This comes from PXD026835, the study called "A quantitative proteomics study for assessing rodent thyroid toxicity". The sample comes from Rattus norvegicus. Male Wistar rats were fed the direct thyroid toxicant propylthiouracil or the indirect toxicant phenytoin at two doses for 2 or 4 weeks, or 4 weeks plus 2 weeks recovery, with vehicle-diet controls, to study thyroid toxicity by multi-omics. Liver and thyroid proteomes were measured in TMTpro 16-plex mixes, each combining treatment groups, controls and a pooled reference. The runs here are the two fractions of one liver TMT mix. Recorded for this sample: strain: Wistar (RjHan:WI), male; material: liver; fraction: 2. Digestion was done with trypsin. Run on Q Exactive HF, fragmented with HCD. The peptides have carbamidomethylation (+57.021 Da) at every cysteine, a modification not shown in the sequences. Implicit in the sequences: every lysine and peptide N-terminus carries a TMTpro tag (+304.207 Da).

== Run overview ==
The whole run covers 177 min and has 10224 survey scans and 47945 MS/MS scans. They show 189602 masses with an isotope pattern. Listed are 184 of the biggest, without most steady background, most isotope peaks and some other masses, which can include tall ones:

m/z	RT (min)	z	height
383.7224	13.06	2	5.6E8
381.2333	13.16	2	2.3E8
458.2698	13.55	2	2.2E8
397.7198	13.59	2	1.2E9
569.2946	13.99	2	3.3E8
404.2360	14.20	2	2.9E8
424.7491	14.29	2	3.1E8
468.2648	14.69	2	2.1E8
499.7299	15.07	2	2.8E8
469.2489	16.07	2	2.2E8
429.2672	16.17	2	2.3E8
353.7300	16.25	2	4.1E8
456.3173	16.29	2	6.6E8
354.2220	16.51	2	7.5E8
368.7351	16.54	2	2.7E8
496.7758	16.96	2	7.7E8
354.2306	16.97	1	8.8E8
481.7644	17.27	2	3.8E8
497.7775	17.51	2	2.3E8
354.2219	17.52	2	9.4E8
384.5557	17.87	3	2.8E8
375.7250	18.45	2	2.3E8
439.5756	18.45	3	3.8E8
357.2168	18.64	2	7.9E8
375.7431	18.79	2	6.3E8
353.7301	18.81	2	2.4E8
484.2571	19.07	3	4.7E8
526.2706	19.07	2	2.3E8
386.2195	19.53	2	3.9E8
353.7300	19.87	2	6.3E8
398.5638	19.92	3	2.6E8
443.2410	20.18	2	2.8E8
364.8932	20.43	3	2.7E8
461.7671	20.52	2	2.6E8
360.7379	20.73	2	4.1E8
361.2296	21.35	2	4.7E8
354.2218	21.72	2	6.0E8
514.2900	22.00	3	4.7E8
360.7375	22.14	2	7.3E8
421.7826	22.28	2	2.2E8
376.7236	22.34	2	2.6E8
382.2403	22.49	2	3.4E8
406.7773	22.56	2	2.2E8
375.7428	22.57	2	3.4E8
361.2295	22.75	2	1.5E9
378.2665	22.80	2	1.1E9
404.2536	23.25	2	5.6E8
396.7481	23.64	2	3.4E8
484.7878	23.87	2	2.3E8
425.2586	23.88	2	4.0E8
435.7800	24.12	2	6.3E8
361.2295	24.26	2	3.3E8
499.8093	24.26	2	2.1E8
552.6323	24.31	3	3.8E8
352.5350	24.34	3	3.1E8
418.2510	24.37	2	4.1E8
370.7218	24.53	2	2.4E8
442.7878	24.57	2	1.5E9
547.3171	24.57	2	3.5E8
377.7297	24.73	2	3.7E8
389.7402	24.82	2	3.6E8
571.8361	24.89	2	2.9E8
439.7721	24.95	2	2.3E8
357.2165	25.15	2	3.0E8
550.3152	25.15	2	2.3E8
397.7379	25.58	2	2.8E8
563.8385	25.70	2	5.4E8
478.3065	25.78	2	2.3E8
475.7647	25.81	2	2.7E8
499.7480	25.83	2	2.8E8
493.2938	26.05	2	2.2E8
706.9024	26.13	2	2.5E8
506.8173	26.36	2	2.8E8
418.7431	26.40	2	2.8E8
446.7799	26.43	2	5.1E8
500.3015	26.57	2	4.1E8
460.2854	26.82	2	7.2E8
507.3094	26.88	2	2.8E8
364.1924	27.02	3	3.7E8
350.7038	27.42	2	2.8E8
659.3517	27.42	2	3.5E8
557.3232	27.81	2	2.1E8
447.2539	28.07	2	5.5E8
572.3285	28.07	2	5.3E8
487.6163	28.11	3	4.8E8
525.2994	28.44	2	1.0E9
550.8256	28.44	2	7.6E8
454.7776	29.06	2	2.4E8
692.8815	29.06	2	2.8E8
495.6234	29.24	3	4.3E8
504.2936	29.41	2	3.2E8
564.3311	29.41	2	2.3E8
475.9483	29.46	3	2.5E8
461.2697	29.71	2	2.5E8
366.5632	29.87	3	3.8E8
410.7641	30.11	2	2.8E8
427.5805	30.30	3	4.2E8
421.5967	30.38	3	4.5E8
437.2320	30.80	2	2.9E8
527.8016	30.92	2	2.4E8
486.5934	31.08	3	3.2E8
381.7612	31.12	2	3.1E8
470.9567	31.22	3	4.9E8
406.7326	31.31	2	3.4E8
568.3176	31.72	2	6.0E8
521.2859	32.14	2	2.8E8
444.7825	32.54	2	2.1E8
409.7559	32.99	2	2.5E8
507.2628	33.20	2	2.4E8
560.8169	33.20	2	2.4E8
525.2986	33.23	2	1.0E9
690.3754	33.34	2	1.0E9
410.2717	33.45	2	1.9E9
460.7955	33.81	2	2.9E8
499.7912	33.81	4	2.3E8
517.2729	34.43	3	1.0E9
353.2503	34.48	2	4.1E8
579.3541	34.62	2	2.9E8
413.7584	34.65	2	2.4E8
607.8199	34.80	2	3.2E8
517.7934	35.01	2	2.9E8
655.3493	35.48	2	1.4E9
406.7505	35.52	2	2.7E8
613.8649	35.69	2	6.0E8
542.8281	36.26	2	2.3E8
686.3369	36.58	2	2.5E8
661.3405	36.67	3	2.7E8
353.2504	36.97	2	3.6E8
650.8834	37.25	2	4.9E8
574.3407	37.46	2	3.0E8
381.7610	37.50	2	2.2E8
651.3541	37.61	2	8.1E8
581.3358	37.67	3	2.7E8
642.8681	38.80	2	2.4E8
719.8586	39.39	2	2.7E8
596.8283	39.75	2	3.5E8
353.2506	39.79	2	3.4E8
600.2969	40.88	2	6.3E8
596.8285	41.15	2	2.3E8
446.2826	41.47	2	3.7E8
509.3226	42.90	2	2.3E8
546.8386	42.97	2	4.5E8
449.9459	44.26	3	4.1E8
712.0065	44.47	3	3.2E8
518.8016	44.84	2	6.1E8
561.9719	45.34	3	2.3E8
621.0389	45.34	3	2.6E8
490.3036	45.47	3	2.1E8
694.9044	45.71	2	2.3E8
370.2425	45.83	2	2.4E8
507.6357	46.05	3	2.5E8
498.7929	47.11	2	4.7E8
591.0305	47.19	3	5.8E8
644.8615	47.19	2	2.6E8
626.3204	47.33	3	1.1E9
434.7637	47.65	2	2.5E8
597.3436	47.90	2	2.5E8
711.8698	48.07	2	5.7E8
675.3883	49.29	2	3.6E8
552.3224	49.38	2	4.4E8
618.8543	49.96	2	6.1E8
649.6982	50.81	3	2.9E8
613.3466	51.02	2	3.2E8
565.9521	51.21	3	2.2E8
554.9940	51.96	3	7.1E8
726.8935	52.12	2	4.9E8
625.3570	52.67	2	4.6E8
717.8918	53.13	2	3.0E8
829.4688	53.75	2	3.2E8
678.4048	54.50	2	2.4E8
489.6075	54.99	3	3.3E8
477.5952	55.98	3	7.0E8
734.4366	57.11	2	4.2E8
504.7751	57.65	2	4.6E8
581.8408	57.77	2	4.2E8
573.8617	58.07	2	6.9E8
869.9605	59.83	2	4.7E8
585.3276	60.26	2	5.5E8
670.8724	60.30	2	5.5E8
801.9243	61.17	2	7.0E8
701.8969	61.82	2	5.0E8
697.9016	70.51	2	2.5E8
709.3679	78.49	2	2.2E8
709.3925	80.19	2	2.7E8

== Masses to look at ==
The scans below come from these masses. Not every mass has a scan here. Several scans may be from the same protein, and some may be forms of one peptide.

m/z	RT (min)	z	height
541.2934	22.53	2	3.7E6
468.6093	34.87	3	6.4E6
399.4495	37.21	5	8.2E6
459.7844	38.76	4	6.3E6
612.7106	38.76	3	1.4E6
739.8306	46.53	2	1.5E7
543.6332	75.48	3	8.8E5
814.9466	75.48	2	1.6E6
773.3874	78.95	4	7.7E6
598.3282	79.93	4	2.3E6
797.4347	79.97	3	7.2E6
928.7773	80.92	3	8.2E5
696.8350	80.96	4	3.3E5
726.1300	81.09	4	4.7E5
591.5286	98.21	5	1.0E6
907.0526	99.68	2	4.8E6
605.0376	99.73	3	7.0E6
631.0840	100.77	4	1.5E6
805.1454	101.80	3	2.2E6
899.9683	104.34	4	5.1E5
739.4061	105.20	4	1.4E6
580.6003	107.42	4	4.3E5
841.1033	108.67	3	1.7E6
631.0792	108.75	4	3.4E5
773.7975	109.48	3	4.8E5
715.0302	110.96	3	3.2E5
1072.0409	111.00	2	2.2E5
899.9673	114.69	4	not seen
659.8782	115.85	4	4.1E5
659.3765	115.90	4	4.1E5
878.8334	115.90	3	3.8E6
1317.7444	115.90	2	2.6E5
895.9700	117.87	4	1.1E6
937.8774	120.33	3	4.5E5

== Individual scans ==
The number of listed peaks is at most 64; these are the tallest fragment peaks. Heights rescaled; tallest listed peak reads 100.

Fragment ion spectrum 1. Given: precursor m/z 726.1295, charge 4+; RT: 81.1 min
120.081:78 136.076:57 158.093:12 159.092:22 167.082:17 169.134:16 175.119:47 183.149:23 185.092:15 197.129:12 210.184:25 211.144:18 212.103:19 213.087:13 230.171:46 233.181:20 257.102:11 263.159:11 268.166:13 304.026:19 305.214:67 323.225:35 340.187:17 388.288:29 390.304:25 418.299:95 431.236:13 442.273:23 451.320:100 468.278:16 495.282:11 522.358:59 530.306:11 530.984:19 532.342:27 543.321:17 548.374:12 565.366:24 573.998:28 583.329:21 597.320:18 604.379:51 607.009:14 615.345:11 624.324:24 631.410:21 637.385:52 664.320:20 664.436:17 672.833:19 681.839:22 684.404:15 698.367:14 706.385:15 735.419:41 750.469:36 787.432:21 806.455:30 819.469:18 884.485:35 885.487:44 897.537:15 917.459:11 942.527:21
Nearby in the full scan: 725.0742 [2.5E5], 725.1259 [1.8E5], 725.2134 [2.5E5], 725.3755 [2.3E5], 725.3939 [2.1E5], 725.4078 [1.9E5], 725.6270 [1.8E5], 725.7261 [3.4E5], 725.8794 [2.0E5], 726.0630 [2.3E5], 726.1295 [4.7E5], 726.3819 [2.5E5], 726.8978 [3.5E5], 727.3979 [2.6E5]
Candidate peptides:
1. LWMATM(ox)QEDPVASSHFIDAK [90%]
Fragment annotation: {"y1": 451.320, "b1": 418.299, "F immonium": 120.081, "cleaved tag": 305.214, "y2": 522.358, "y3": 637.385, "b2": 604.379, "b3": 735.419, "y4": 750.469, "b4": 806.455, "a1": 390.304, "W immonium": 159.092, "y5": 897.537, "int(PVA)": 268.166}

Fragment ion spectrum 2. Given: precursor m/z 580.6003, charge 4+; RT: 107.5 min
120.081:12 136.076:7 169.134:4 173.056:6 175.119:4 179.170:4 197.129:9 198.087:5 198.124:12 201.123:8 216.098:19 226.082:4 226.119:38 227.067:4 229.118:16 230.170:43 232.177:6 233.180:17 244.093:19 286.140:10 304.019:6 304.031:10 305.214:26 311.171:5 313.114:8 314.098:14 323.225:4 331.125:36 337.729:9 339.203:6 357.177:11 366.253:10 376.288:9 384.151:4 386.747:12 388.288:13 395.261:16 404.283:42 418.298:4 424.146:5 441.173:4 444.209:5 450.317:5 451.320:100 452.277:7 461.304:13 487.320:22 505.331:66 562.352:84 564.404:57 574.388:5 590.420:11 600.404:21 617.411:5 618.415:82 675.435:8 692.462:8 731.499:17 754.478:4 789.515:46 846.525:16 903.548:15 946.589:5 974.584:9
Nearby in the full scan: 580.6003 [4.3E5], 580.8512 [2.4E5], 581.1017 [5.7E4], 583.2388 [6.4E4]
Candidate peptides:
1. VTILN(deam)GASQDLIPQLK [99%]
Fragment annotation: {"y1": 451.320, "b3": 618.415, "b2": 505.331, "y2": 564.404, "y4": 789.515, "b1": 404.283, "int(PQ)": 226.119, "int(SQD)": 331.125, "cleaved tag": 305.214, "b2-H2O": 487.320, "b3-H2O": 600.404, "int(QD)": 244.093, "int(SQ)": 216.098, "b4": 731.499, "int(LN(deam))": 229.118, "y4++": 395.261, "b5": 846.525, "b6": 903.548, "y4-NH3++": 386.747, "int(PQ-CO)": 198.124, "a3": 590.420, "int(QDL)": 357.177, "int(LN(deam)G)": 286.140, "a1": 376.288, "b7": 974.584, "y3-NH3": 675.435, "int(SQD-H2O)": 313.114, "y3": 692.462, "int(LN(deam)-CO)": 201.123, "int(IPQ)": 339.203, "int(N(deam)G)": 173.056, "int(SQ-H2O)": 198.087, "int(SQDL)": 444.209, "a7": 946.589}

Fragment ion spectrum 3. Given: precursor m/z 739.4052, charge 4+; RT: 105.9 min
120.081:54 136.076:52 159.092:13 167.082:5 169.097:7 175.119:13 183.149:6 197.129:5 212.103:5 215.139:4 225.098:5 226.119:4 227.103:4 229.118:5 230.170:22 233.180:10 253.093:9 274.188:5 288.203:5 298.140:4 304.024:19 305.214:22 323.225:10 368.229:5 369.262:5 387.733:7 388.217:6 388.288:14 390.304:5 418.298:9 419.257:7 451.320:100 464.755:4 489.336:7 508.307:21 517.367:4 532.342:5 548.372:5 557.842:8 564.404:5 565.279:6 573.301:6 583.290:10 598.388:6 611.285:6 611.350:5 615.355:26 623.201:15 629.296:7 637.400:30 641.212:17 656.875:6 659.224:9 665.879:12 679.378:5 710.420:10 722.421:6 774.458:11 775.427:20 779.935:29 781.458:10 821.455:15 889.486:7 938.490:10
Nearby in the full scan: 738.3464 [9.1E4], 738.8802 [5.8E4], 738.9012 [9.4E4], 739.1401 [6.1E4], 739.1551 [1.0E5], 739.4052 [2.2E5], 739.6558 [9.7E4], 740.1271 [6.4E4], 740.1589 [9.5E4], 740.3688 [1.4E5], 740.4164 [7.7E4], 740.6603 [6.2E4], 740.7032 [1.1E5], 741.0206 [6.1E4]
Candidate peptides:
1. KYDVDTLDM(ox)VFLDHWK isolated at M+1 [99%]
Fragment annotation: {"y1": 451.320, "F immonium": 120.081, "Y immonium": 136.076, "y2": 637.400, "b8++": 779.935, "b5++": 615.355, "cleaved tag": 305.214, "b3++": 508.307, "W immonium": 159.092, "b6++": 665.879, "y3": 774.458, "int(DH)": 253.093, "b4++": 557.842, "y4": 889.486, "y3++": 387.733, "b6-H2O++": 656.875, "b7++": 722.421, "int(DH-CO)": 225.098, "b1++": 369.262, "int(LD)": 229.118, "int(TL-H2O)": 197.129, "int(TL)": 215.139}

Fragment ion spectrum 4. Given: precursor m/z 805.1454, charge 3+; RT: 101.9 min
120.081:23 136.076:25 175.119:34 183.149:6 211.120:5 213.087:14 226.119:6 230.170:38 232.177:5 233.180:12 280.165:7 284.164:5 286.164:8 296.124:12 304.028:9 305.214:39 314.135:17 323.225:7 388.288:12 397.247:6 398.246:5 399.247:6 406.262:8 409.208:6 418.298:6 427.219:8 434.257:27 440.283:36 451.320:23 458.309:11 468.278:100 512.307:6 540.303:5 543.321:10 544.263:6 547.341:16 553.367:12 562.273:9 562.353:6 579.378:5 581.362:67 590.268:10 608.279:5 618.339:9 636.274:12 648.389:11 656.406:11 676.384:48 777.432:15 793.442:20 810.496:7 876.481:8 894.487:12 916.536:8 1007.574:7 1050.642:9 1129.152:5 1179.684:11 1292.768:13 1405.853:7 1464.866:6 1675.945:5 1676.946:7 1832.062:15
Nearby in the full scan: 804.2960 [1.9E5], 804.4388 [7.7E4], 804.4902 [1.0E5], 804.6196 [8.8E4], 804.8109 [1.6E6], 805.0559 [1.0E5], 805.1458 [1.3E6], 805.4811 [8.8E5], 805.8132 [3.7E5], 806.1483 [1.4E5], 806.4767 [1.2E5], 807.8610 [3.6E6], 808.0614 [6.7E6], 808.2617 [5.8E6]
Candidate peptides:
1. YLPDTLLLEKCGLLR isolated at M+1 [99%]
Fragment annotation: {"b1": 468.278, "b2": 581.362, "cleaved tag": 305.214, "a1": 440.283, "y1": 175.119, "Y immonium": 136.076, "b4": 793.442, "int(PDT)": 314.135, "y13": 1832.062, "int(PD)": 213.087, "y8": 1292.768, "b5": 894.487, "a2": 553.367, "int(PDT-H2O)": 296.124, "y7": 1179.684, "y4": 458.309, "y6": 1050.642, "y5": 618.339, "int(LPDT)": 427.219, "b5-H2O": 876.481, "y13++": 916.536, "y9": 1405.853, "b6": 1007.574, "y11++": 810.496, "int(EK)": 562.353, "int(PDTLL)": 540.303}

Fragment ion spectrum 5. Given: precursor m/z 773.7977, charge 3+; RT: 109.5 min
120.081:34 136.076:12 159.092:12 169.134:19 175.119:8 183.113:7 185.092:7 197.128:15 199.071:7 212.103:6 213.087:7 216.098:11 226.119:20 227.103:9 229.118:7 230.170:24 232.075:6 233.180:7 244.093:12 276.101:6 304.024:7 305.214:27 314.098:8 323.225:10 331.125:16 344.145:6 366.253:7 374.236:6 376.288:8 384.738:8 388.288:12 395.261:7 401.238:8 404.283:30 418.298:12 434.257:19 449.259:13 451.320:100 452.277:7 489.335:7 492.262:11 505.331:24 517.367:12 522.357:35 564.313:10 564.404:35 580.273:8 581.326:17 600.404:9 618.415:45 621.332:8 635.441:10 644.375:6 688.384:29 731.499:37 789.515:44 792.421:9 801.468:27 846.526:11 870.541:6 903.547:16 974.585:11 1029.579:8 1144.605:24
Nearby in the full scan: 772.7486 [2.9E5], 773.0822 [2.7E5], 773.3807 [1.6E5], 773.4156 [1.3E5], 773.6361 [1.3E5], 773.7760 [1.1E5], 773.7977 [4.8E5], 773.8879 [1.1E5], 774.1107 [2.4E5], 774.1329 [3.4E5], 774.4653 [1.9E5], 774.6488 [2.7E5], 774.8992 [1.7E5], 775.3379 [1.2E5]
The same neutral mass as scan 2, at another charge, but 2 min later. The peaks in common include that scan's b4, b5, b6, b7, y1, y2, y4 and y4++.
Candidate peptides:
1. VTILN(deam)GASQDLIPQLK [99%]
Fragment annotation: {"y1": 451.320, "b3": 618.415, "y4": 789.515, "b4": 731.499, "y2": 564.404, "b1": 404.283, "cleaved tag": 305.214, "b2": 505.331, "int(SQD)": 331.125, "b6": 903.547, "int(N(deam)GA)": 244.093, "int(GAS)": 216.098, "b7": 974.585, "b5": 846.526, "b3-H2O": 600.404, "a1": 376.288, "y4++": 395.261}

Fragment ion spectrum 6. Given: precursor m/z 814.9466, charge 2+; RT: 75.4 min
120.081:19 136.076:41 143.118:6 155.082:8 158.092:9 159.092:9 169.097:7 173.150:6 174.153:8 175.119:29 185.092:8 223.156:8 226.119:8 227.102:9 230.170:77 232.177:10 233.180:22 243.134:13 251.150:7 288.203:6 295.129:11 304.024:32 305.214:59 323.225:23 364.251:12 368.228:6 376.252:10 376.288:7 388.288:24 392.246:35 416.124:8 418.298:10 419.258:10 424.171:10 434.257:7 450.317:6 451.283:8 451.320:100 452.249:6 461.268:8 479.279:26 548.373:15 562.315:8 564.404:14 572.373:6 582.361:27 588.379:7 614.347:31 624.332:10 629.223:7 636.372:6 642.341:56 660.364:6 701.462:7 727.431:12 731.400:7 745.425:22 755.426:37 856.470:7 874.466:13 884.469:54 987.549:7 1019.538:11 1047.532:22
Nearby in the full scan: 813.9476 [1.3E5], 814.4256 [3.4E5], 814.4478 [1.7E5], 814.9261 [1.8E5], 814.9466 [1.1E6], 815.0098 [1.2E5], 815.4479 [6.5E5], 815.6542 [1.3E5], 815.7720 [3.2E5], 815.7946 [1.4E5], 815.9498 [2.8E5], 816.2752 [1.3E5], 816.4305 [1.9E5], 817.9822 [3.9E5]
Candidate peptides:
1. SSYLEYMK [99%]
Fragment annotation: {"y1": 451.320, "cleaved tag": 305.214, "b3": 642.341, "b5": 884.469, "Y immonium": 136.076, "b4": 755.426, "b1": 392.246, "a3": 614.347, "y2": 582.361, "b2": 479.279, "b6": 1047.532, "y3": 745.425, "int(LE)": 243.134, "y4": 874.466, "a1": 364.251, "a4": 727.431, "a6": 1019.538, "b3-H2O": 624.332, "a2": 451.283, "b2-H2O": 461.268, "y5": 987.549, "a5": 856.470}

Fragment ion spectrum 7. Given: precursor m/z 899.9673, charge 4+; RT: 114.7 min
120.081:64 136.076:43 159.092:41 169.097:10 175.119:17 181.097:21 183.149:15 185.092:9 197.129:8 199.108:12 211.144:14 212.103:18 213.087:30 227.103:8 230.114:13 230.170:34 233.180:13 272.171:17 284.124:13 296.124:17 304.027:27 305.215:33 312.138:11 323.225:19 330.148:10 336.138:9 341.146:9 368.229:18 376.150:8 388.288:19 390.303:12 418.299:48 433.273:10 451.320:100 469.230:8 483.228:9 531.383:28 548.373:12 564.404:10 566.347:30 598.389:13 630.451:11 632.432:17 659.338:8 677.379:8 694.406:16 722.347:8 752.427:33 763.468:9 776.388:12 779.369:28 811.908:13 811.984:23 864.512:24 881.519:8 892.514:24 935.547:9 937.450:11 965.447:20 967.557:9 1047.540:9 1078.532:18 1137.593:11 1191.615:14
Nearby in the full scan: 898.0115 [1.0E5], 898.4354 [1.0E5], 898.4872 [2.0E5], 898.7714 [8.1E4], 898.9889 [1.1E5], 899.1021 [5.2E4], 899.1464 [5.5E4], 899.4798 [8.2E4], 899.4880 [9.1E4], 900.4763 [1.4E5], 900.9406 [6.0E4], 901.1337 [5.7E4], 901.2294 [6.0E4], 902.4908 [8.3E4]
Candidate peptides:
1. LLTMEM(ox)NPDYAAITQQM(ox)LNFAGLQDK [90%]
Fragment annotation: {"y1": 451.320, "F immonium": 120.081, "b1": 418.299, "Y immonium": 136.076, "cleaved tag": 305.215, "y2": 566.347, "b2": 531.383, "b5": 892.514, "y5": 864.512, "b3": 632.432, "y3": 694.406, "a1": 390.303, "b4": 763.468, "y6": 935.547, "y3-NH3": 677.379, "int(PDY)": 376.150}

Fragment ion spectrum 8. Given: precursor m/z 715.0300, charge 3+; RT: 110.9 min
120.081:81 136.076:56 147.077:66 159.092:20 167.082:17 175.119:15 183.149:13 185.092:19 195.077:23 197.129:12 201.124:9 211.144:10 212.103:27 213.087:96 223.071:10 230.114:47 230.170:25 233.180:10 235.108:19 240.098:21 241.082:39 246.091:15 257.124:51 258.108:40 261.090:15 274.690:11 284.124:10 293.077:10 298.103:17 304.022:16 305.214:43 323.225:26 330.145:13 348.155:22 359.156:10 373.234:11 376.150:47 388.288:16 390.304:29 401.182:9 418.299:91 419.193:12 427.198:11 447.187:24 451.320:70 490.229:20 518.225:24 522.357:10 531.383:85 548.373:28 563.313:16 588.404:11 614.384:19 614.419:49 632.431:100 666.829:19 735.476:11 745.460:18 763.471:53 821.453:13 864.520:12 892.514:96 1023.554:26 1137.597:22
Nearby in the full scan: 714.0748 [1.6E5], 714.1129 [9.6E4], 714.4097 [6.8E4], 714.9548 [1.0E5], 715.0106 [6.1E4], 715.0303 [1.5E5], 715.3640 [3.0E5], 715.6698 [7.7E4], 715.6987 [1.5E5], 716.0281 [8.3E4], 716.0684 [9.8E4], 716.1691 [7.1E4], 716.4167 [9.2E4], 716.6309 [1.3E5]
Against scan 7, the neutral mass is about 1453.77 Da lighter. The peaks in common include scan 7's b1, b2, b3, b4 and b5.
Candidate peptides:
1. LLTMEMNPDYAAITQQ [99%]
Fragment annotation: {"b3": 632.431, "b5": 892.514, "b1": 418.299, "b2": 531.383, "y1": 147.077, "Y immonium": 136.076, "b4": 763.471, "y2-H2O": 257.124, "b3-H2O": 614.419, "int(PDY)": 376.150, "cleaved tag": 305.214, "y2-NH3": 258.108, "a1": 390.304, "b6": 1023.554, "int(PDYAA)": 518.225, "int(PDYA)": 447.187, "b7": 1137.597, "b4-H2O": 745.460, "a5": 864.520, "a4": 735.476, "y3-NH3": 359.156}

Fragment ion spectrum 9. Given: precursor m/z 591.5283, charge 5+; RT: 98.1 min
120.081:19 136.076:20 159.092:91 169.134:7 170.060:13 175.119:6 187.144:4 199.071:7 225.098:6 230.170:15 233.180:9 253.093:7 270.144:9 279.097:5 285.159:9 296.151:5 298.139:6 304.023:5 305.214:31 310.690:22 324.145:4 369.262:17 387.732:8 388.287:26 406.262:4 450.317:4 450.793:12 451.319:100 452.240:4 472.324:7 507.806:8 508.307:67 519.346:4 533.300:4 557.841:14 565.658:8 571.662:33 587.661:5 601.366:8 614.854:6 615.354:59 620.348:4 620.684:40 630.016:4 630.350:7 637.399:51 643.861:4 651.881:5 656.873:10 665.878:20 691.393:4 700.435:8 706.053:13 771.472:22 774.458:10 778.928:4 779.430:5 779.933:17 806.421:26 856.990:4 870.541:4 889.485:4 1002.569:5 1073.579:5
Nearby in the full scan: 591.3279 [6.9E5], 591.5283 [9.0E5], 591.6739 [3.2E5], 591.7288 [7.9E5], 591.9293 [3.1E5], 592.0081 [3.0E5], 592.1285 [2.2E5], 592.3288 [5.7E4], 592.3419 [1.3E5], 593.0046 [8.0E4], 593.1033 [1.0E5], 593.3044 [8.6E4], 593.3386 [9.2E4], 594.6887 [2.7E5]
Candidate peptides:
1. KYDVDTLDM(ox)VFLDHWK [90%]
Fragment annotation: {"y1": 451.319, "W immonium": 159.092, "b3++": 508.307, "b5++": 615.354, "y2": 637.399, "cleaved tag": 305.214, "y2-NH3++": 310.690, "Y immonium": 136.076, "b6++": 665.878, "F immonium": 120.081, "b1++": 369.262, "b8++": 779.933, "b4++": 557.841, "b2++": 450.793, "b6-H2O++": 656.873, "y3": 774.458, "y3++": 387.732, "int(DH)": 253.093, "int(DH-CO)": 225.098, "int(YD)": 279.097, "y5": 1002.569, "int(HW-CO)": 296.151, "y4": 889.485, "int(HW)": 324.145}
Likely interfering peptide: TLDGDPVAVEALLR (3+, m/z 591.67): y1 175.119, y4 472.324, b2 519.346, y5 601.366, b4 691.393, y6 700.435, y7 771.472, b5 806.421, y8 870.541, b8 1073.579

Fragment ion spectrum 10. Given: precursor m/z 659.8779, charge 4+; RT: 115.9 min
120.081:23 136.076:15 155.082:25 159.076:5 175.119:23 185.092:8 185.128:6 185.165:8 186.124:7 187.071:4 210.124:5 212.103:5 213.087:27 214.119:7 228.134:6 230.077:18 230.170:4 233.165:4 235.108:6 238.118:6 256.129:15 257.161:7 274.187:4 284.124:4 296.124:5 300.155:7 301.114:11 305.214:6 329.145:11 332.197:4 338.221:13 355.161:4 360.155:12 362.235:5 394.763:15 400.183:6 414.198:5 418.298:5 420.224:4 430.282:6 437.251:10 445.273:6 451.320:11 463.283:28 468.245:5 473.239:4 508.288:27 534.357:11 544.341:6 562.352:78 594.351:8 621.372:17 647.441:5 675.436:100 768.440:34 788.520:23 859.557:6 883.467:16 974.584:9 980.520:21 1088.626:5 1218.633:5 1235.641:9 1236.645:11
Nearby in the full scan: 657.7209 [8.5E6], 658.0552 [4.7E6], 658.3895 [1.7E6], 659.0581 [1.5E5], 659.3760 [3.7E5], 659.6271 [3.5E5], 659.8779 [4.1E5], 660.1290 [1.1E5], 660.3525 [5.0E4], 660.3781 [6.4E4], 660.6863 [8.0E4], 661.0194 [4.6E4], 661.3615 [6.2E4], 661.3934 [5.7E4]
Candidate peptides:
1. GTVLLADNVIVPGTPDFLAYVR isolated at M+2 [99%]
Fragment annotation: {"b4": 675.436, "b3": 562.352, "y6": 768.440, "b2": 463.283, "int(PD)": 213.087, "y4": 508.288, "int(PG)": 155.082, "b5": 788.520, "F immonium": 120.081, "y1": 175.119, "y8": 980.520, "int(DN)": 230.077, "y5": 621.372, "y7": 883.467, "int(PGT)": 256.129, "Y immonium": 136.076, "int(PDF)": 360.155, "int(ADN)": 301.114, "y11 isotope": 1236.645, "a3": 534.357, "int(DNV)": 329.145, "y3": 437.251, "b7": 974.584, "y11": 1235.641, "int(PD-CO)": 185.092, "int(NV-CO)": 186.124, "int(LAD)": 300.155, "y2-NH3": 257.161, "int(NV)": 214.119, "b3-H2O": 544.341, "int(LA)": 185.128, "b6": 859.557, "int(AY)": 235.108, "b2-H2O": 445.273, "int(PGT-H2O)": 238.118, "cleaved tag": 305.214, "int(ADNV)": 400.183, "int(GT)": 159.076, "a4": 647.441, "b1": 362.235, "b8": 1088.626, "int(LADN)": 414.198, "int(FLA)": 332.197, "int(AD)": 187.071, "y3-NH3": 420.224, "y2": 274.187, "int(PDFL)": 473.239}

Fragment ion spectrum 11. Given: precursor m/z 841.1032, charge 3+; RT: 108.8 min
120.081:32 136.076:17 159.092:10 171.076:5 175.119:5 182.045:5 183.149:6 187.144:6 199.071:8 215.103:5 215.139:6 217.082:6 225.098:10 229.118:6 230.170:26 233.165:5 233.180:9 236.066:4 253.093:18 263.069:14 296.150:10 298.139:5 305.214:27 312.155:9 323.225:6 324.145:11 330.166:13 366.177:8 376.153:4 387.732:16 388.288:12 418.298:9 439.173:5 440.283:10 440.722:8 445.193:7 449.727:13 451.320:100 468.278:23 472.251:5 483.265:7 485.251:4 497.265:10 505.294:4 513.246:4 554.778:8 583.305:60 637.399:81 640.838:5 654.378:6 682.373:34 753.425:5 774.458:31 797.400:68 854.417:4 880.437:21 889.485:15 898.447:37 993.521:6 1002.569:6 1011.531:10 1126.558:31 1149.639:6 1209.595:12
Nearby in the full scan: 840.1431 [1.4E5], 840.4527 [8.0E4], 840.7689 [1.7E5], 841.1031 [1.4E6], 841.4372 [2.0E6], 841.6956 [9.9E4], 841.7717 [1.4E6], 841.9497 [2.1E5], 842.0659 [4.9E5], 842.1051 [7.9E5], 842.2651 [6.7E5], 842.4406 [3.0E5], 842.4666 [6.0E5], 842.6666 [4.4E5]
Against scan 9, this peptide measures about 432.32 Da lighter. The peaks in common include scan 9's y1, y2, y3, y3++, y4 and y5.
Candidate peptides:
1. YDVDTLDM(ox)VFLDHWK [99%]
Fragment annotation: {"y1": 451.320, "y2": 637.399, "b4": 797.400, "b2": 583.305, "b5": 898.447, "b3": 682.373, "F immonium": 120.081, "b7": 1126.558, "y3": 774.458, "cleaved tag": 305.214, "b1": 468.278, "b5-H2O": 880.437, "int(DH)": 253.093, "Y immonium": 136.076, "y3++": 387.732, "y4": 889.485, "int(DM(ox))": 263.069, "int(DTL)": 330.166, "b8-CH4SO": 1209.595, "int(HW)": 324.145, "a1": 440.283, "int(DH-CO)": 225.098, "int(HW-CO)": 296.150, "W immonium": 159.092, "b6": 1011.531, "int(DTL-H2O)": 312.155, "int(DT-H2O)": 199.071, "int(LDH)": 366.177, "int(DTLD)": 445.193, "y5": 1002.569, "a3": 654.378, "y6": 1149.639, "int(LD)": 229.118, "int(DT)": 217.082, "b6-H2O": 993.521, "int(TL-CO)": 187.144, "int(TL)": 215.139, "int(DV)": 215.103, "int(DHW)": 439.173, "int(LDM(ox))": 376.153, "int(FLDH)": 513.246}

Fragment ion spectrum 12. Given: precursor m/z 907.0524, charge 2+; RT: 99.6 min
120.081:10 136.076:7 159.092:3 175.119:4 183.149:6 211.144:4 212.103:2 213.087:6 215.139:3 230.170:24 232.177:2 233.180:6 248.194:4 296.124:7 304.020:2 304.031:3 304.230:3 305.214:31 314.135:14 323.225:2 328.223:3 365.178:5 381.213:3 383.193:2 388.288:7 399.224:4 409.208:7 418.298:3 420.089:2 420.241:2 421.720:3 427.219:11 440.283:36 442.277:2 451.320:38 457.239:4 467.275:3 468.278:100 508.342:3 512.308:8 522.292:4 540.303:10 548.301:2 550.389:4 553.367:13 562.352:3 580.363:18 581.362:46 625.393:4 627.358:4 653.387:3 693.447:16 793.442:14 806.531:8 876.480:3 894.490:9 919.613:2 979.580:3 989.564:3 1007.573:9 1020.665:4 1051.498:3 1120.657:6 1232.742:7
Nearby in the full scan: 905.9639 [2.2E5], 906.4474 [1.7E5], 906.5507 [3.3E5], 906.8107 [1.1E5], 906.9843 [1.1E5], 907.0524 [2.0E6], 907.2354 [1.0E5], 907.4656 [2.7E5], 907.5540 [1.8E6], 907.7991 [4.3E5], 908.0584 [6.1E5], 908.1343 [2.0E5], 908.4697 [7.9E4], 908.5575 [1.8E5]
Candidate peptides:
1. YLPDTLLLEK [99%]
Fragment annotation: {"b1": 468.278, "b2": 581.362, "y1": 451.320, "a1": 440.283, "cleaved tag": 305.214, "y2": 580.363, "y3": 693.447, "b4": 793.442, "int(PDT)": 314.135, "a2": 553.367, "int(LPDT)": 427.219, "int(PDTLL)": 540.303, "b5": 894.490, "b6": 1007.573, "y4": 806.531, "Y immonium": 136.076, "y8": 1232.742, "int(PDT-H2O)": 296.124, "int(PD)": 213.087, "b7": 1120.657, "int(LP-CO)": 183.149, "int(LP)": 211.144, "y6": 1020.665, "int(PDTLLL)": 653.387, "b5-H2O": 876.480, "int(TL)": 215.139, "y2-H2O": 562.352, "a6": 979.580, "int(TLL)": 328.223, "b6-H2O": 989.564, "y5": 919.613}

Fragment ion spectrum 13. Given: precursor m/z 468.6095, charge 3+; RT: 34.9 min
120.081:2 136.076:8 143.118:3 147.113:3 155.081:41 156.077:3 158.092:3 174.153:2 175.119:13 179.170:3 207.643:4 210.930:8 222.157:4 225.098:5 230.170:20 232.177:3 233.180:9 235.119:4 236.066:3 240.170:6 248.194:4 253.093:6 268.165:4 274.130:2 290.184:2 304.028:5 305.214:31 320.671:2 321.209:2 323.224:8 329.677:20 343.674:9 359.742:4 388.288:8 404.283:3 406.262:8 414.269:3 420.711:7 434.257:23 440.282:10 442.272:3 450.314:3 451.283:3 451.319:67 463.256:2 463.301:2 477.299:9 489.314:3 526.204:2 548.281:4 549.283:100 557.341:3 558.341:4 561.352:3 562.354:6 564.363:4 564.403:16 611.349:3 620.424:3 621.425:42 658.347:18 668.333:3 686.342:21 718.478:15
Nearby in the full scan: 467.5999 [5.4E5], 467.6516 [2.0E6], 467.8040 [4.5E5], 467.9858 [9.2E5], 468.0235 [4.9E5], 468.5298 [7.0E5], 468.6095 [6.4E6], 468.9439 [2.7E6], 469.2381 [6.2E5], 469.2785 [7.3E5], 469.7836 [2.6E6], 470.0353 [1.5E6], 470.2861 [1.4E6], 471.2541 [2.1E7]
Candidate peptides:
1. EDHPGIK [99%]
Fragment annotation: {"b2": 549.283, "y1": 451.319, "y3": 621.425, "int(PG)": 155.081, "cleaved tag": 305.214, "b1": 434.257, "b3": 686.342, "a3": 658.347, "y2": 564.403, "y4": 718.478, "b3++": 343.674, "a1": 406.262, "b5++": 420.711, "int(DH)": 253.093, "int(DH-CO)": 225.098, "y4++": 359.742, "int(HP)": 235.119, "int(PGI)": 268.165, "b3-H2O": 668.333}

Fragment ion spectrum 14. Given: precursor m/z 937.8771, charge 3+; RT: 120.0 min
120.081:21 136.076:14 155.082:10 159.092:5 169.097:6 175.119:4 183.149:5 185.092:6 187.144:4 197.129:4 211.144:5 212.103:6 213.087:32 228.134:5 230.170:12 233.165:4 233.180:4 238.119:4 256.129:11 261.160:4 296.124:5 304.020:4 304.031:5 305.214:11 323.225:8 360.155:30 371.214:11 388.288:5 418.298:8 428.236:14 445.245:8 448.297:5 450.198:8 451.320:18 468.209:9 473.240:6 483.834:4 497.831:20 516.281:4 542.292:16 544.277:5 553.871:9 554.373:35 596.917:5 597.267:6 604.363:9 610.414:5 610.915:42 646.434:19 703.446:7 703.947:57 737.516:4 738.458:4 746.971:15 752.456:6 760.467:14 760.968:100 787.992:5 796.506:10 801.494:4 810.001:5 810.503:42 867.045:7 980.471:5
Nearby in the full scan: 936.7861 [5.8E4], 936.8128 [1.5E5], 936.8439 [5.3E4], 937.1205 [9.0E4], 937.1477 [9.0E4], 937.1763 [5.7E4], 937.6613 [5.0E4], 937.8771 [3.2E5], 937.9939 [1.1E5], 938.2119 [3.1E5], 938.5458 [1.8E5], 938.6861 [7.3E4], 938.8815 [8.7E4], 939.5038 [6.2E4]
Candidate peptides:
1. KGTVLLADNVIVPGTPDFLAY [99%]
Fragment annotation: {"b9++": 760.968, "b8++": 703.947, "b6++": 610.915, "b10++": 810.503, "b5++": 554.373, "int(PD)": 213.087, "int(PDF)": 360.155, "F immonium": 120.081, "b4++": 497.831, "b7++": 646.434, "Y immonium": 136.076, "int(PGT)": 256.129, "cleaved tag": 305.214, "int(PG)": 155.082, "int(PGTPD)": 468.209, "b11++": 867.045, "int(PDFL)": 473.240, "int(PD-CO)": 185.092, "b9-NH3++": 752.456, "b3++": 448.297, "int(PDFLA)": 544.277, "y9": 980.471, "b10-H2O++": 801.494, "int(FL-CO)": 233.165, "int(VP)": 197.129, "int(PGT-H2O)": 238.119, "b1": 737.516, "int(FL)": 261.160}

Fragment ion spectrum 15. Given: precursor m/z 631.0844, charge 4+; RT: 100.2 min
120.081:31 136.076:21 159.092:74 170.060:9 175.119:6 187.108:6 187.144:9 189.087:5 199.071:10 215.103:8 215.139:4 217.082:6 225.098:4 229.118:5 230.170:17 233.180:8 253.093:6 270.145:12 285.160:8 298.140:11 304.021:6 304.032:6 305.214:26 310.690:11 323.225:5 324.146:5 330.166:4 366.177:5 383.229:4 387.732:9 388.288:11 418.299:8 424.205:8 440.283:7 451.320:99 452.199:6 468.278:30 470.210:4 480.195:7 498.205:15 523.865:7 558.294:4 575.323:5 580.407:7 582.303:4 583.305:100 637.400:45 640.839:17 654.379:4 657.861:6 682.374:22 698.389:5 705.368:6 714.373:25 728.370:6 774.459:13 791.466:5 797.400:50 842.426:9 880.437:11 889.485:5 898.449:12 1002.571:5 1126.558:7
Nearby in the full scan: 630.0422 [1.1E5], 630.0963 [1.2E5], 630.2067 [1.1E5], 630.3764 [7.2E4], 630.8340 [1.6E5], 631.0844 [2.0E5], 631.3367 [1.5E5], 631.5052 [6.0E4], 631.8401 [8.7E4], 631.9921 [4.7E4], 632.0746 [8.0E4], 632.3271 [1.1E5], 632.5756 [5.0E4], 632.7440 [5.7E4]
Same neutral mass as scan 11, in a different charge state, but 9 min earlier. Shared peaks include that scan's b5, b7, y1, y2, y3, y3++, y4 and y5.
Candidate peptides:
1. YDVDTLDM(ox)VFLDHWK [90%]
Fragment annotation: {"b2": 583.305, "y1": 451.320, "W immonium": 159.092, "b4": 797.400, "y2": 637.400, "F immonium": 120.081, "b1": 468.278, "cleaved tag": 305.214, "b3": 682.374, "Y immonium": 136.076, "y3": 774.459, "b5": 898.449, "b5-H2O": 880.437, "y2-NH3++": 310.690, "int(DT-H2O)": 199.071, "int(TL-CO)": 187.144, "y3++": 387.732, "int(DV)": 215.103, "a1": 440.283, "b7": 1126.558, "int(DT)": 217.082, "int(DH)": 253.093, "int(DV-CO)": 187.108, "int(DT-CO)": 189.087, "int(LD)": 229.118, "int(HW)": 324.146, "y5": 1002.571, "y4": 889.485, "int(LDH)": 366.177, "y6++": 575.323, "int(TL)": 215.139, "int(DH-CO)": 225.098, "int(DTL)": 330.166, "a3": 654.379}

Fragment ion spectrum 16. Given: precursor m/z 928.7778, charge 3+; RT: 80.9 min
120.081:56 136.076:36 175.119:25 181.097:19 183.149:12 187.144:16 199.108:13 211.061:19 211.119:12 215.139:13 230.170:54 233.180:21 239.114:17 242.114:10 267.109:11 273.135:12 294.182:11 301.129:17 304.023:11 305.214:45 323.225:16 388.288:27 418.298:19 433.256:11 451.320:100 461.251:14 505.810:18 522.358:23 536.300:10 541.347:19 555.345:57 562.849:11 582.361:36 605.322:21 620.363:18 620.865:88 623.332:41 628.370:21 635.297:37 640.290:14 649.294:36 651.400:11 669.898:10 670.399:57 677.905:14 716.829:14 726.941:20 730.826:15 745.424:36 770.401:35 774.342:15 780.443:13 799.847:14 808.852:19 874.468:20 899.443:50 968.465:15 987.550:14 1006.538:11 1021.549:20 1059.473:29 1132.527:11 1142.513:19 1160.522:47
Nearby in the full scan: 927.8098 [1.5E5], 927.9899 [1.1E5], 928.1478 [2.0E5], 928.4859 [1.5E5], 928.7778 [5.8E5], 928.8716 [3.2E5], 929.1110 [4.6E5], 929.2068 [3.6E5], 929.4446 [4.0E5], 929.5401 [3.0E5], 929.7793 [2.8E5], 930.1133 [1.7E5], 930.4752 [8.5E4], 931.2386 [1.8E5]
Relative to scan 6, this peptide measures about 1155.43 Da heavier. Shared peaks include that scan's y1, y2, y3, y4 and y5.
Candidate peptides:
1. GSSSFECTHYSSYLEYMK [99%]
Fragment annotation: {"y1": 451.320, "F immonium": 120.081, "b6": 899.443, "b8": 1160.522, "cleaved tag": 305.214, "b4": 623.332, "Y immonium": 136.076, "y3": 745.424, "y2": 582.361, "b9++": 649.294, "b5": 770.401, "b7": 1059.473, "b4-H2O": 605.322, "y4": 874.468, "b8-H2O": 1142.513, "b12-H2O++": 808.852, "int(TH)": 239.114, "int(HY)": 301.129, "b11++": 774.342, "b10++": 730.826, "b9-H2O++": 640.290, "y5": 987.550, "int(HY-CO)": 273.135, "int(TH-CO)": 211.119, "a8": 1132.527, "b3": 536.300}

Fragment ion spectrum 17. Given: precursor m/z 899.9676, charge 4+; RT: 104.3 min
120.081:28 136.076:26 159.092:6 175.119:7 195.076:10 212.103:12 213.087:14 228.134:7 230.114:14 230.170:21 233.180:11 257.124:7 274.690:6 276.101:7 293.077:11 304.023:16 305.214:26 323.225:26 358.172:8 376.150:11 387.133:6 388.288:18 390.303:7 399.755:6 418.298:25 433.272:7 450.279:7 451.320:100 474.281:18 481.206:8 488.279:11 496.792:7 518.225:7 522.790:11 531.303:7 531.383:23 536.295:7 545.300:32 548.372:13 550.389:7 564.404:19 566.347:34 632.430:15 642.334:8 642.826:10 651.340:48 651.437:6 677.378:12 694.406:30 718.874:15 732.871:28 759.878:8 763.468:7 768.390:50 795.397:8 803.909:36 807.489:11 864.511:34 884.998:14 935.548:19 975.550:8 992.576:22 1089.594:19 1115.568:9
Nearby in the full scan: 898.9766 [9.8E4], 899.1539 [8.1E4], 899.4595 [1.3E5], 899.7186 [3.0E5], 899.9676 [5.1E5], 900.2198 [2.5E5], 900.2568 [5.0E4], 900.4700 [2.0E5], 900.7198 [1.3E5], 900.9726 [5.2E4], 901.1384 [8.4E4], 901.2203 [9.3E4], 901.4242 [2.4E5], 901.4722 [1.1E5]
The same precursor as scan 7, but 10 min earlier. Shared peaks include that scan's b2, b3, b4, y1, y2, y3, y5 and y6.
Candidate peptides:
1. LLTMEM(ox)NPDYAAITQQM(ox)LNFAGLQDK [70%]
2. LLTM(ox)EM(ox)NPDYAAITQQMLNFAGLQDK [15%]
3. LLTM(ox)EMNPDYAAITQQM(ox)LNFAGLQDK [5%]
Fragment annotation for the first candidate: {"y1": 451.320, "y5": 864.511, "y2": 566.347, "y3": 694.406, "F immonium": 120.081, "Y immonium": 136.076, "cleaved tag": 305.214, "b1": 418.298, "b2": 531.383, "b7-CH4SO": 1089.594, "y6": 935.548, "b3": 632.430, "y3-NH3": 677.378, "int(PDY)": 376.150, "y4": 807.489, "b6-CH4SO": 975.550, "int(TQQ)": 358.172, "int(PDYAA)": 518.225, "b4": 763.468, "a1": 390.303}

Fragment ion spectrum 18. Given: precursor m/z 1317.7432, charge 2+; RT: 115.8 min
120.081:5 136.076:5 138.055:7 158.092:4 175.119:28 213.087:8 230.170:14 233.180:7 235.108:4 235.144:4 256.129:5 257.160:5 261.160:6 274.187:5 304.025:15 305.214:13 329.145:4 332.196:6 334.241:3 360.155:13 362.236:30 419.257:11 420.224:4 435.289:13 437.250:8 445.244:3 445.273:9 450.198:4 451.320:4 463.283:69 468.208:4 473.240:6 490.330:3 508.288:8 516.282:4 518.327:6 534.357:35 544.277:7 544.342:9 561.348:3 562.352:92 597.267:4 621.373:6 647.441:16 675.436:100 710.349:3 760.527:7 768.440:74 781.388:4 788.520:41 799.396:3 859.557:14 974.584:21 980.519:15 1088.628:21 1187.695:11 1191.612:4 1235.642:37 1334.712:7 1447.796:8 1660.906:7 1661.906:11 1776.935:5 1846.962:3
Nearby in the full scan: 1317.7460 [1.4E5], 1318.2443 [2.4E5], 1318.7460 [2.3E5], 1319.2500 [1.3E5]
Candidate peptides:
1. GTVLLADNVIVPGTPDFLAYVR [99%]
Fragment annotation: {"b4": 675.436, "b3": 562.352, "y6": 768.440, "b2": 463.283, "b5": 788.520, "y11": 1235.642, "a3": 534.357, "b1": 362.236, "y1": 175.119, "b7": 974.584, "b8": 1088.628, "a4": 647.441, "y8": 980.519, "b6": 859.557, "a2": 435.289, "int(PDF)": 360.155, "cleaved tag": 305.214, "b9": 1187.695, "y15 isotope": 1661.906, "b3-H2O": 544.342, "b2-H2O": 445.273, "y13": 1447.796, "y4": 508.288, "int(PD)": 213.087, "y3": 437.250, "int(PDFLA)": 544.277, "y12": 1334.712, "y15": 1660.906, "a5": 760.527, "int(FLA)": 332.196, "int(FL)": 261.160, "int(PDFL)": 473.240, "y5": 621.373, "y2": 274.187, "Y immonium": 136.076, "int(PGT)": 256.129, "y2-NH3": 257.160, "F immonium": 120.081, "y3-NH3": 420.224, "int(PGTPD)": 468.208, "int(AY)": 235.108, "y1-NH3": 158.092, "int(DNV)": 329.145, "y17": 1846.962, "a1": 334.241}

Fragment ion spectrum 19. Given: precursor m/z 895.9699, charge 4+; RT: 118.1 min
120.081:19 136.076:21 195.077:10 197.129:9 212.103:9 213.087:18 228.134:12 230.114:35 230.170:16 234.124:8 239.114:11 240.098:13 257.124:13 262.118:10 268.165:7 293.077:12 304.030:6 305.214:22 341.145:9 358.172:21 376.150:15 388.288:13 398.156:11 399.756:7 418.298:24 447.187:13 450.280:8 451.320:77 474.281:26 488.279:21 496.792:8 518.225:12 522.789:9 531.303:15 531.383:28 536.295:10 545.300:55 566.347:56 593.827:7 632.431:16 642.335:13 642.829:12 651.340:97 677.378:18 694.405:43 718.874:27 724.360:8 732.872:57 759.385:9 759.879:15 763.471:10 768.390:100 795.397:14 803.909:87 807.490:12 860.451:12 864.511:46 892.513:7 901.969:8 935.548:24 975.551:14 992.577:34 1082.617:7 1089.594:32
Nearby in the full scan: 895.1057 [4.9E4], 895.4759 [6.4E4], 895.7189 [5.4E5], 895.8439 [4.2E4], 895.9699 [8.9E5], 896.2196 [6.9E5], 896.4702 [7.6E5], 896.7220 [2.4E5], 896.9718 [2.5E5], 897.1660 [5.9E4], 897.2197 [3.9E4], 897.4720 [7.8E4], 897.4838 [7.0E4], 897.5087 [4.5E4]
Compared with scan 7, this peptide measures about 15.99 Da lighter. The peaks in common include scan 7's b3, b4, b5, y1, y2, y3, y5 and y6.
Candidate peptides:
1. LLTMEM(ox)NPDYAAITQQMLNFAGLQDK [70%]
2. LLTMEMNPDYAAITQQM(ox)LNFAGLQDK [20%]
Fragment annotation for the first candidate: {"y1": 451.320, "y2": 566.347, "y5": 864.511, "y3": 694.405, "b7-CH4SO": 1089.594, "b2": 531.383, "y6": 935.548, "b1": 418.298, "cleaved tag": 305.214, "int(TQQ)": 358.172, "Y immonium": 136.076, "F immonium": 120.081, "y3-NH3": 677.378, "b3": 632.431, "int(PDY)": 376.150, "b6-CH4SO": 975.551, "int(PDYA)": 447.187, "y4": 807.490, "int(PDYAA)": 518.225, "b4": 763.471, "y7": 1082.617, "b5": 892.513}

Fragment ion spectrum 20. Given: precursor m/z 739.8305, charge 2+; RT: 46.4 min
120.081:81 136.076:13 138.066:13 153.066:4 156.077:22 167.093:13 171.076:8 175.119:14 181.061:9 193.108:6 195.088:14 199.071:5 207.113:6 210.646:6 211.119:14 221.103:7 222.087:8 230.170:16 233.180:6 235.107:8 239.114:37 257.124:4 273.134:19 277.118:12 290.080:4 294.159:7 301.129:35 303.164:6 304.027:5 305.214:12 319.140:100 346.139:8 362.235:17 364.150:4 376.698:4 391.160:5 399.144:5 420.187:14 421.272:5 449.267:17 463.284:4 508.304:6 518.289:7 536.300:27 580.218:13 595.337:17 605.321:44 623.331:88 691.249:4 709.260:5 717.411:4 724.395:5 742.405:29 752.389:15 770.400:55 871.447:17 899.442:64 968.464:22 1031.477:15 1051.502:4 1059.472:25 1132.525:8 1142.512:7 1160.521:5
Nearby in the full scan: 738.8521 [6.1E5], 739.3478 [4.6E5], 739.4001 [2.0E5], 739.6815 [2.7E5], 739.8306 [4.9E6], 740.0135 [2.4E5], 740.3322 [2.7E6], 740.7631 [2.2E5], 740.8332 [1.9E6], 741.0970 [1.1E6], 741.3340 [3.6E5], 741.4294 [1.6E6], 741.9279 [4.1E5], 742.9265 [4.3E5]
Relative to scan 16, the neutral mass is about 1305.67 Da lighter. The peaks in common include that scan's b3, b4, b5, b6, b7 and b8.
Candidate peptides:
1. GSSSFECTHY [99%]
Fragment annotation: {"y2": 319.140, "b4": 623.331, "F immonium": 120.081, "b6": 899.442, "b5": 770.400, "b4-H2O": 605.321, "int(TH)": 239.114, "y2-H2O": 301.129, "a5": 742.405, "b3": 536.300, "b7": 1059.472, "a6": 871.447, "b2": 449.267, "b1": 362.235, "a4": 595.337, "a7": 1031.477, "b5-H2O": 752.389, "int(TH-CO)": 211.119, "y3": 420.187, "y4": 580.218, "Y immonium": 136.076, "int(FE)": 277.118, "cleaved tag": 305.214, "int(SF)": 235.107, "int(SFE-H2O)": 346.139, "a8": 1132.525, "b3-H2O": 518.289, "int(TH-H2O)": 221.103, "b8-H2O": 1142.512, "a3": 508.304, "int(SF-CO)": 207.113, "int(CTH)": 399.144, "b8": 1160.521, "a2": 421.272, "y5": 709.260, "int(SFE)": 364.150, "y5-H2O": 691.249, "int(EC)": 290.080}

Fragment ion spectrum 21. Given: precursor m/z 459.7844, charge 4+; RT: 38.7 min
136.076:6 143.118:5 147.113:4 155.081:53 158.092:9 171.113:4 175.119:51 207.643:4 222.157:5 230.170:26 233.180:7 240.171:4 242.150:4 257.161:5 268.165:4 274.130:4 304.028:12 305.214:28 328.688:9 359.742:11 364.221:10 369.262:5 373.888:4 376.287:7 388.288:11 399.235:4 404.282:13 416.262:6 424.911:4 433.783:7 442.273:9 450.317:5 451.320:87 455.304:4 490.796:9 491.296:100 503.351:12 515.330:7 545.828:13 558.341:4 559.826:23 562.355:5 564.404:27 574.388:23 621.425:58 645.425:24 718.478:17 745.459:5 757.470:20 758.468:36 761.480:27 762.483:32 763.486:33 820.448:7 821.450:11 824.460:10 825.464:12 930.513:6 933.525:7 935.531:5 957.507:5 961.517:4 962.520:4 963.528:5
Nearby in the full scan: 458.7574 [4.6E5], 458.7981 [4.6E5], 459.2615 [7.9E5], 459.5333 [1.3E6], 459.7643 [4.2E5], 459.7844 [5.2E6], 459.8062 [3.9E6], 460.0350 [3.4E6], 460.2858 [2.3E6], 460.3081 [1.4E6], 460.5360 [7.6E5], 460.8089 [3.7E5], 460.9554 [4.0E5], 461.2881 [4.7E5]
Compared with scan 13, this peptide measures about 432.30 Da heavier. The peaks in common include that scan's y1, y2, y3, y4 and y4++. Shifted by that mass, divided by the ion's charge: scan 13's b3++ to 559.826 (b4++ here).
Candidate peptides:
1. KEDHPGIK [99%]
Fragment annotation: {"b3++": 491.296, "y1": 451.320, "y3": 621.425, "cleaved tag": 305.214, "y2": 564.404, "b4++": 559.826, "y4": 718.478, "y4++": 359.742, "b2++": 433.783, "b1++": 369.262, "int(PGI)": 268.165, "b6+++": 424.911}

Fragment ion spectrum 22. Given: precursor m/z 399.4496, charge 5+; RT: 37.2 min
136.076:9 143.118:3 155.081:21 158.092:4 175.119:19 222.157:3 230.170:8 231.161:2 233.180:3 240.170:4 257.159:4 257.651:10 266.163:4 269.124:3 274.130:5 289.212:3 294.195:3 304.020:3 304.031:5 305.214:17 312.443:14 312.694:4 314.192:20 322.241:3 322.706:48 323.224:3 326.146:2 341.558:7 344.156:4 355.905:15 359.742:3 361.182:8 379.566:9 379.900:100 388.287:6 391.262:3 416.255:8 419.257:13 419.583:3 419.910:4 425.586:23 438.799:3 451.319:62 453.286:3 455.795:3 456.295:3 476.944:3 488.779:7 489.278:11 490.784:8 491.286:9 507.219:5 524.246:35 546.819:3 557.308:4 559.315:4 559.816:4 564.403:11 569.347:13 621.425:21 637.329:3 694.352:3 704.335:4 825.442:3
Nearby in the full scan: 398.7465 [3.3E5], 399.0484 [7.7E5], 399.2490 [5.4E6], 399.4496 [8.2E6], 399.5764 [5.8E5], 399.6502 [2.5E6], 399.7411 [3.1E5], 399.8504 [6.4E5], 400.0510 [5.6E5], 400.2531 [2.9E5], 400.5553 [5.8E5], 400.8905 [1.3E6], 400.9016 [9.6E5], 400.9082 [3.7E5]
Candidate peptides:
1. RKEDHPGIK isolated at M+1 [99%]
Fragment annotation: {"b4+++": 379.900, "y1": 451.319, "b5+++": 425.586, "y3": 621.425, "cleaved tag": 305.214, "b4++": 569.347, "y2": 564.403, "b3+++": 341.558, "b7+++": 476.944, "b2-NH3++": 438.799, "y4++": 359.742, "b1++": 231.161}

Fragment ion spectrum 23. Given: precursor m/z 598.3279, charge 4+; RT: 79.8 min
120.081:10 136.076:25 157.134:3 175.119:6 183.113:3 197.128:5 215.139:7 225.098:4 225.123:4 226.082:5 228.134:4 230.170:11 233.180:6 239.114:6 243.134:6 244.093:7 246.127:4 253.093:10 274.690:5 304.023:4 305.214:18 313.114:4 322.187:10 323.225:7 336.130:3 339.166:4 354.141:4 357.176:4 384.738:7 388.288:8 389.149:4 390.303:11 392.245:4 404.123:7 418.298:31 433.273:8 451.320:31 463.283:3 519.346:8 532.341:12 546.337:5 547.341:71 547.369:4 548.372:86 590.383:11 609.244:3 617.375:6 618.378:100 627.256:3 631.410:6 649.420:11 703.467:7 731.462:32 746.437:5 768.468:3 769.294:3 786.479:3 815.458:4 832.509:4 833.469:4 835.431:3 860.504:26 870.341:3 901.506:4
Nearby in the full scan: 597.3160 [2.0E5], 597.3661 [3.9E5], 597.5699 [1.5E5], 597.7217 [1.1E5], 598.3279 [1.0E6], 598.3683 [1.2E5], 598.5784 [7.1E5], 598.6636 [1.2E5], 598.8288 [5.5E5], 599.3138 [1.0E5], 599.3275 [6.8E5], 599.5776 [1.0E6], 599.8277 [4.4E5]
Candidate peptides:
1. LEALELNECIDHTPK [99%]
Fragment annotation: {"b3": 618.378, "y2": 548.372, "b2": 547.341, "b4": 731.462, "b1": 418.298, "y1": 451.320, "b5": 860.504, "cleaved tag": 305.214, "y3": 649.420, "a3": 590.383, "a1": 390.303, "int(DH)": 253.093, "a2": 519.346, "int(NEC)": 404.123, "int(NE)": 244.093, "y4-H2O++": 384.738, "int(LE-CO)": 215.139, "a4": 703.467, "int(HT)": 239.114, "y3-H2O": 631.410, "int(LE)": 243.134, "y2++": 274.690, "int(NE-H2O)": 226.082, "int(LN)": 228.134, "int(ELN)": 357.176, "int(CID)": 389.149, "int(ELN-H2O)": 339.166, "int(DH-CO)": 225.098, "int(DHT)": 354.141, "int(LE-H2O)": 225.123, "a5": 832.509, "y5": 901.506, "y4": 786.479, "int(DHT-H2O)": 336.130, "y4-H2O": 768.468}

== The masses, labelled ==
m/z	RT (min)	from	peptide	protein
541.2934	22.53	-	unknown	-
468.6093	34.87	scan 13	EDHPGIK	Gsto1
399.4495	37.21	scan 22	RKEDHPGIK isolated at M+1	Gsto1
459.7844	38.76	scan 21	KEDHPGIK	Gsto1
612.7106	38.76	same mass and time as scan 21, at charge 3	KEDHPGIK	Gsto1
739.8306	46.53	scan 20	GSSSFECTHY	Comt
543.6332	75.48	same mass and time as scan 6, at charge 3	SSYLEYMK	Comt
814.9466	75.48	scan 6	SSYLEYMK	Comt
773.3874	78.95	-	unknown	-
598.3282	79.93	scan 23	LEALELNECIDHTPK	Gsto1
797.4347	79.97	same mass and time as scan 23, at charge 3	LEALELNECIDHTPK	Gsto1
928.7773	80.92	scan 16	GSSSFECTHYSSYLEYMK	Comt
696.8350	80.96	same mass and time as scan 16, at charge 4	GSSSFECTHYSSYLEYMK	Comt
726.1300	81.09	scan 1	LWMATM(ox)QEDPVASSHFIDAK	Gsto1
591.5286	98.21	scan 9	KYDVDTLDM(ox)VFLDHWK	Comt
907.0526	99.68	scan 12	YLPDTLLLEK	Comt
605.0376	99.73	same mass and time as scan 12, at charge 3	YLPDTLLLEK	Comt
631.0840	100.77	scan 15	YDVDTLDM(ox)VFLDHWK	Comt
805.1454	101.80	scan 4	YLPDTLLLEKCGLLR isolated at M+1	Comt
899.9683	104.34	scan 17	LLTMEM(ox)NPDYAAITQQM(ox)LNFAGLQDK (site uncertain)	Comt
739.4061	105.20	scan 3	KYDVDTLDM(ox)VFLDHWK isolated at M+1	Comt
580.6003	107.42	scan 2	VTILN(deam)GASQDLIPQLK	Comt
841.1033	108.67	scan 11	YDVDTLDM(ox)VFLDHWK	Comt
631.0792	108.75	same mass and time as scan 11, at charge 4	YDVDTLDM(ox)VFLDHWK	Comt
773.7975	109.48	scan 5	VTILN(deam)GASQDLIPQLK	Comt
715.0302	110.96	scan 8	LLTMEMNPDYAAITQQ	Comt
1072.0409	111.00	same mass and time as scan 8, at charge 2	LLTMEMNPDYAAITQQ	Comt
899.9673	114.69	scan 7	LLTMEM(ox)NPDYAAITQQM(ox)LNFAGLQDK	Comt
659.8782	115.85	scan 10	GTVLLADNVIVPGTPDFLAYVR isolated at M+2	Comt
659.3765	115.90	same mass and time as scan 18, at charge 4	GTVLLADNVIVPGTPDFLAYVR	Comt
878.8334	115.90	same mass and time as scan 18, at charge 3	GTVLLADNVIVPGTPDFLAYVR	Comt
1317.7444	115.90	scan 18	GTVLLADNVIVPGTPDFLAYVR	Comt
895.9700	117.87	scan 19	LLTMEM(ox)NPDYAAITQQMLNFAGLQDK (site uncertain)	Comt
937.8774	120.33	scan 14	KGTVLLADNVIVPGTPDFLAY	Comt

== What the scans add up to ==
- Scans 1, 13, 21, 22 and 23: 5 peptides of Glutathione S-transferase omega-1 (Gsto1, Q9Z339). These scans cover residues 135-143, 184-198 and 201-220 of its 241 residues.
- Scans 2, 3, 4, 5, 6, 7, 8, 9, 10, 11, 12, 14, 15, 16, 17, 18, 19 and 20: 12 peptides of Catechol O-methyltransferase (Comt, P22734). These scans cover residues 129-170, 172-187 and 190-245 of its 264 residues.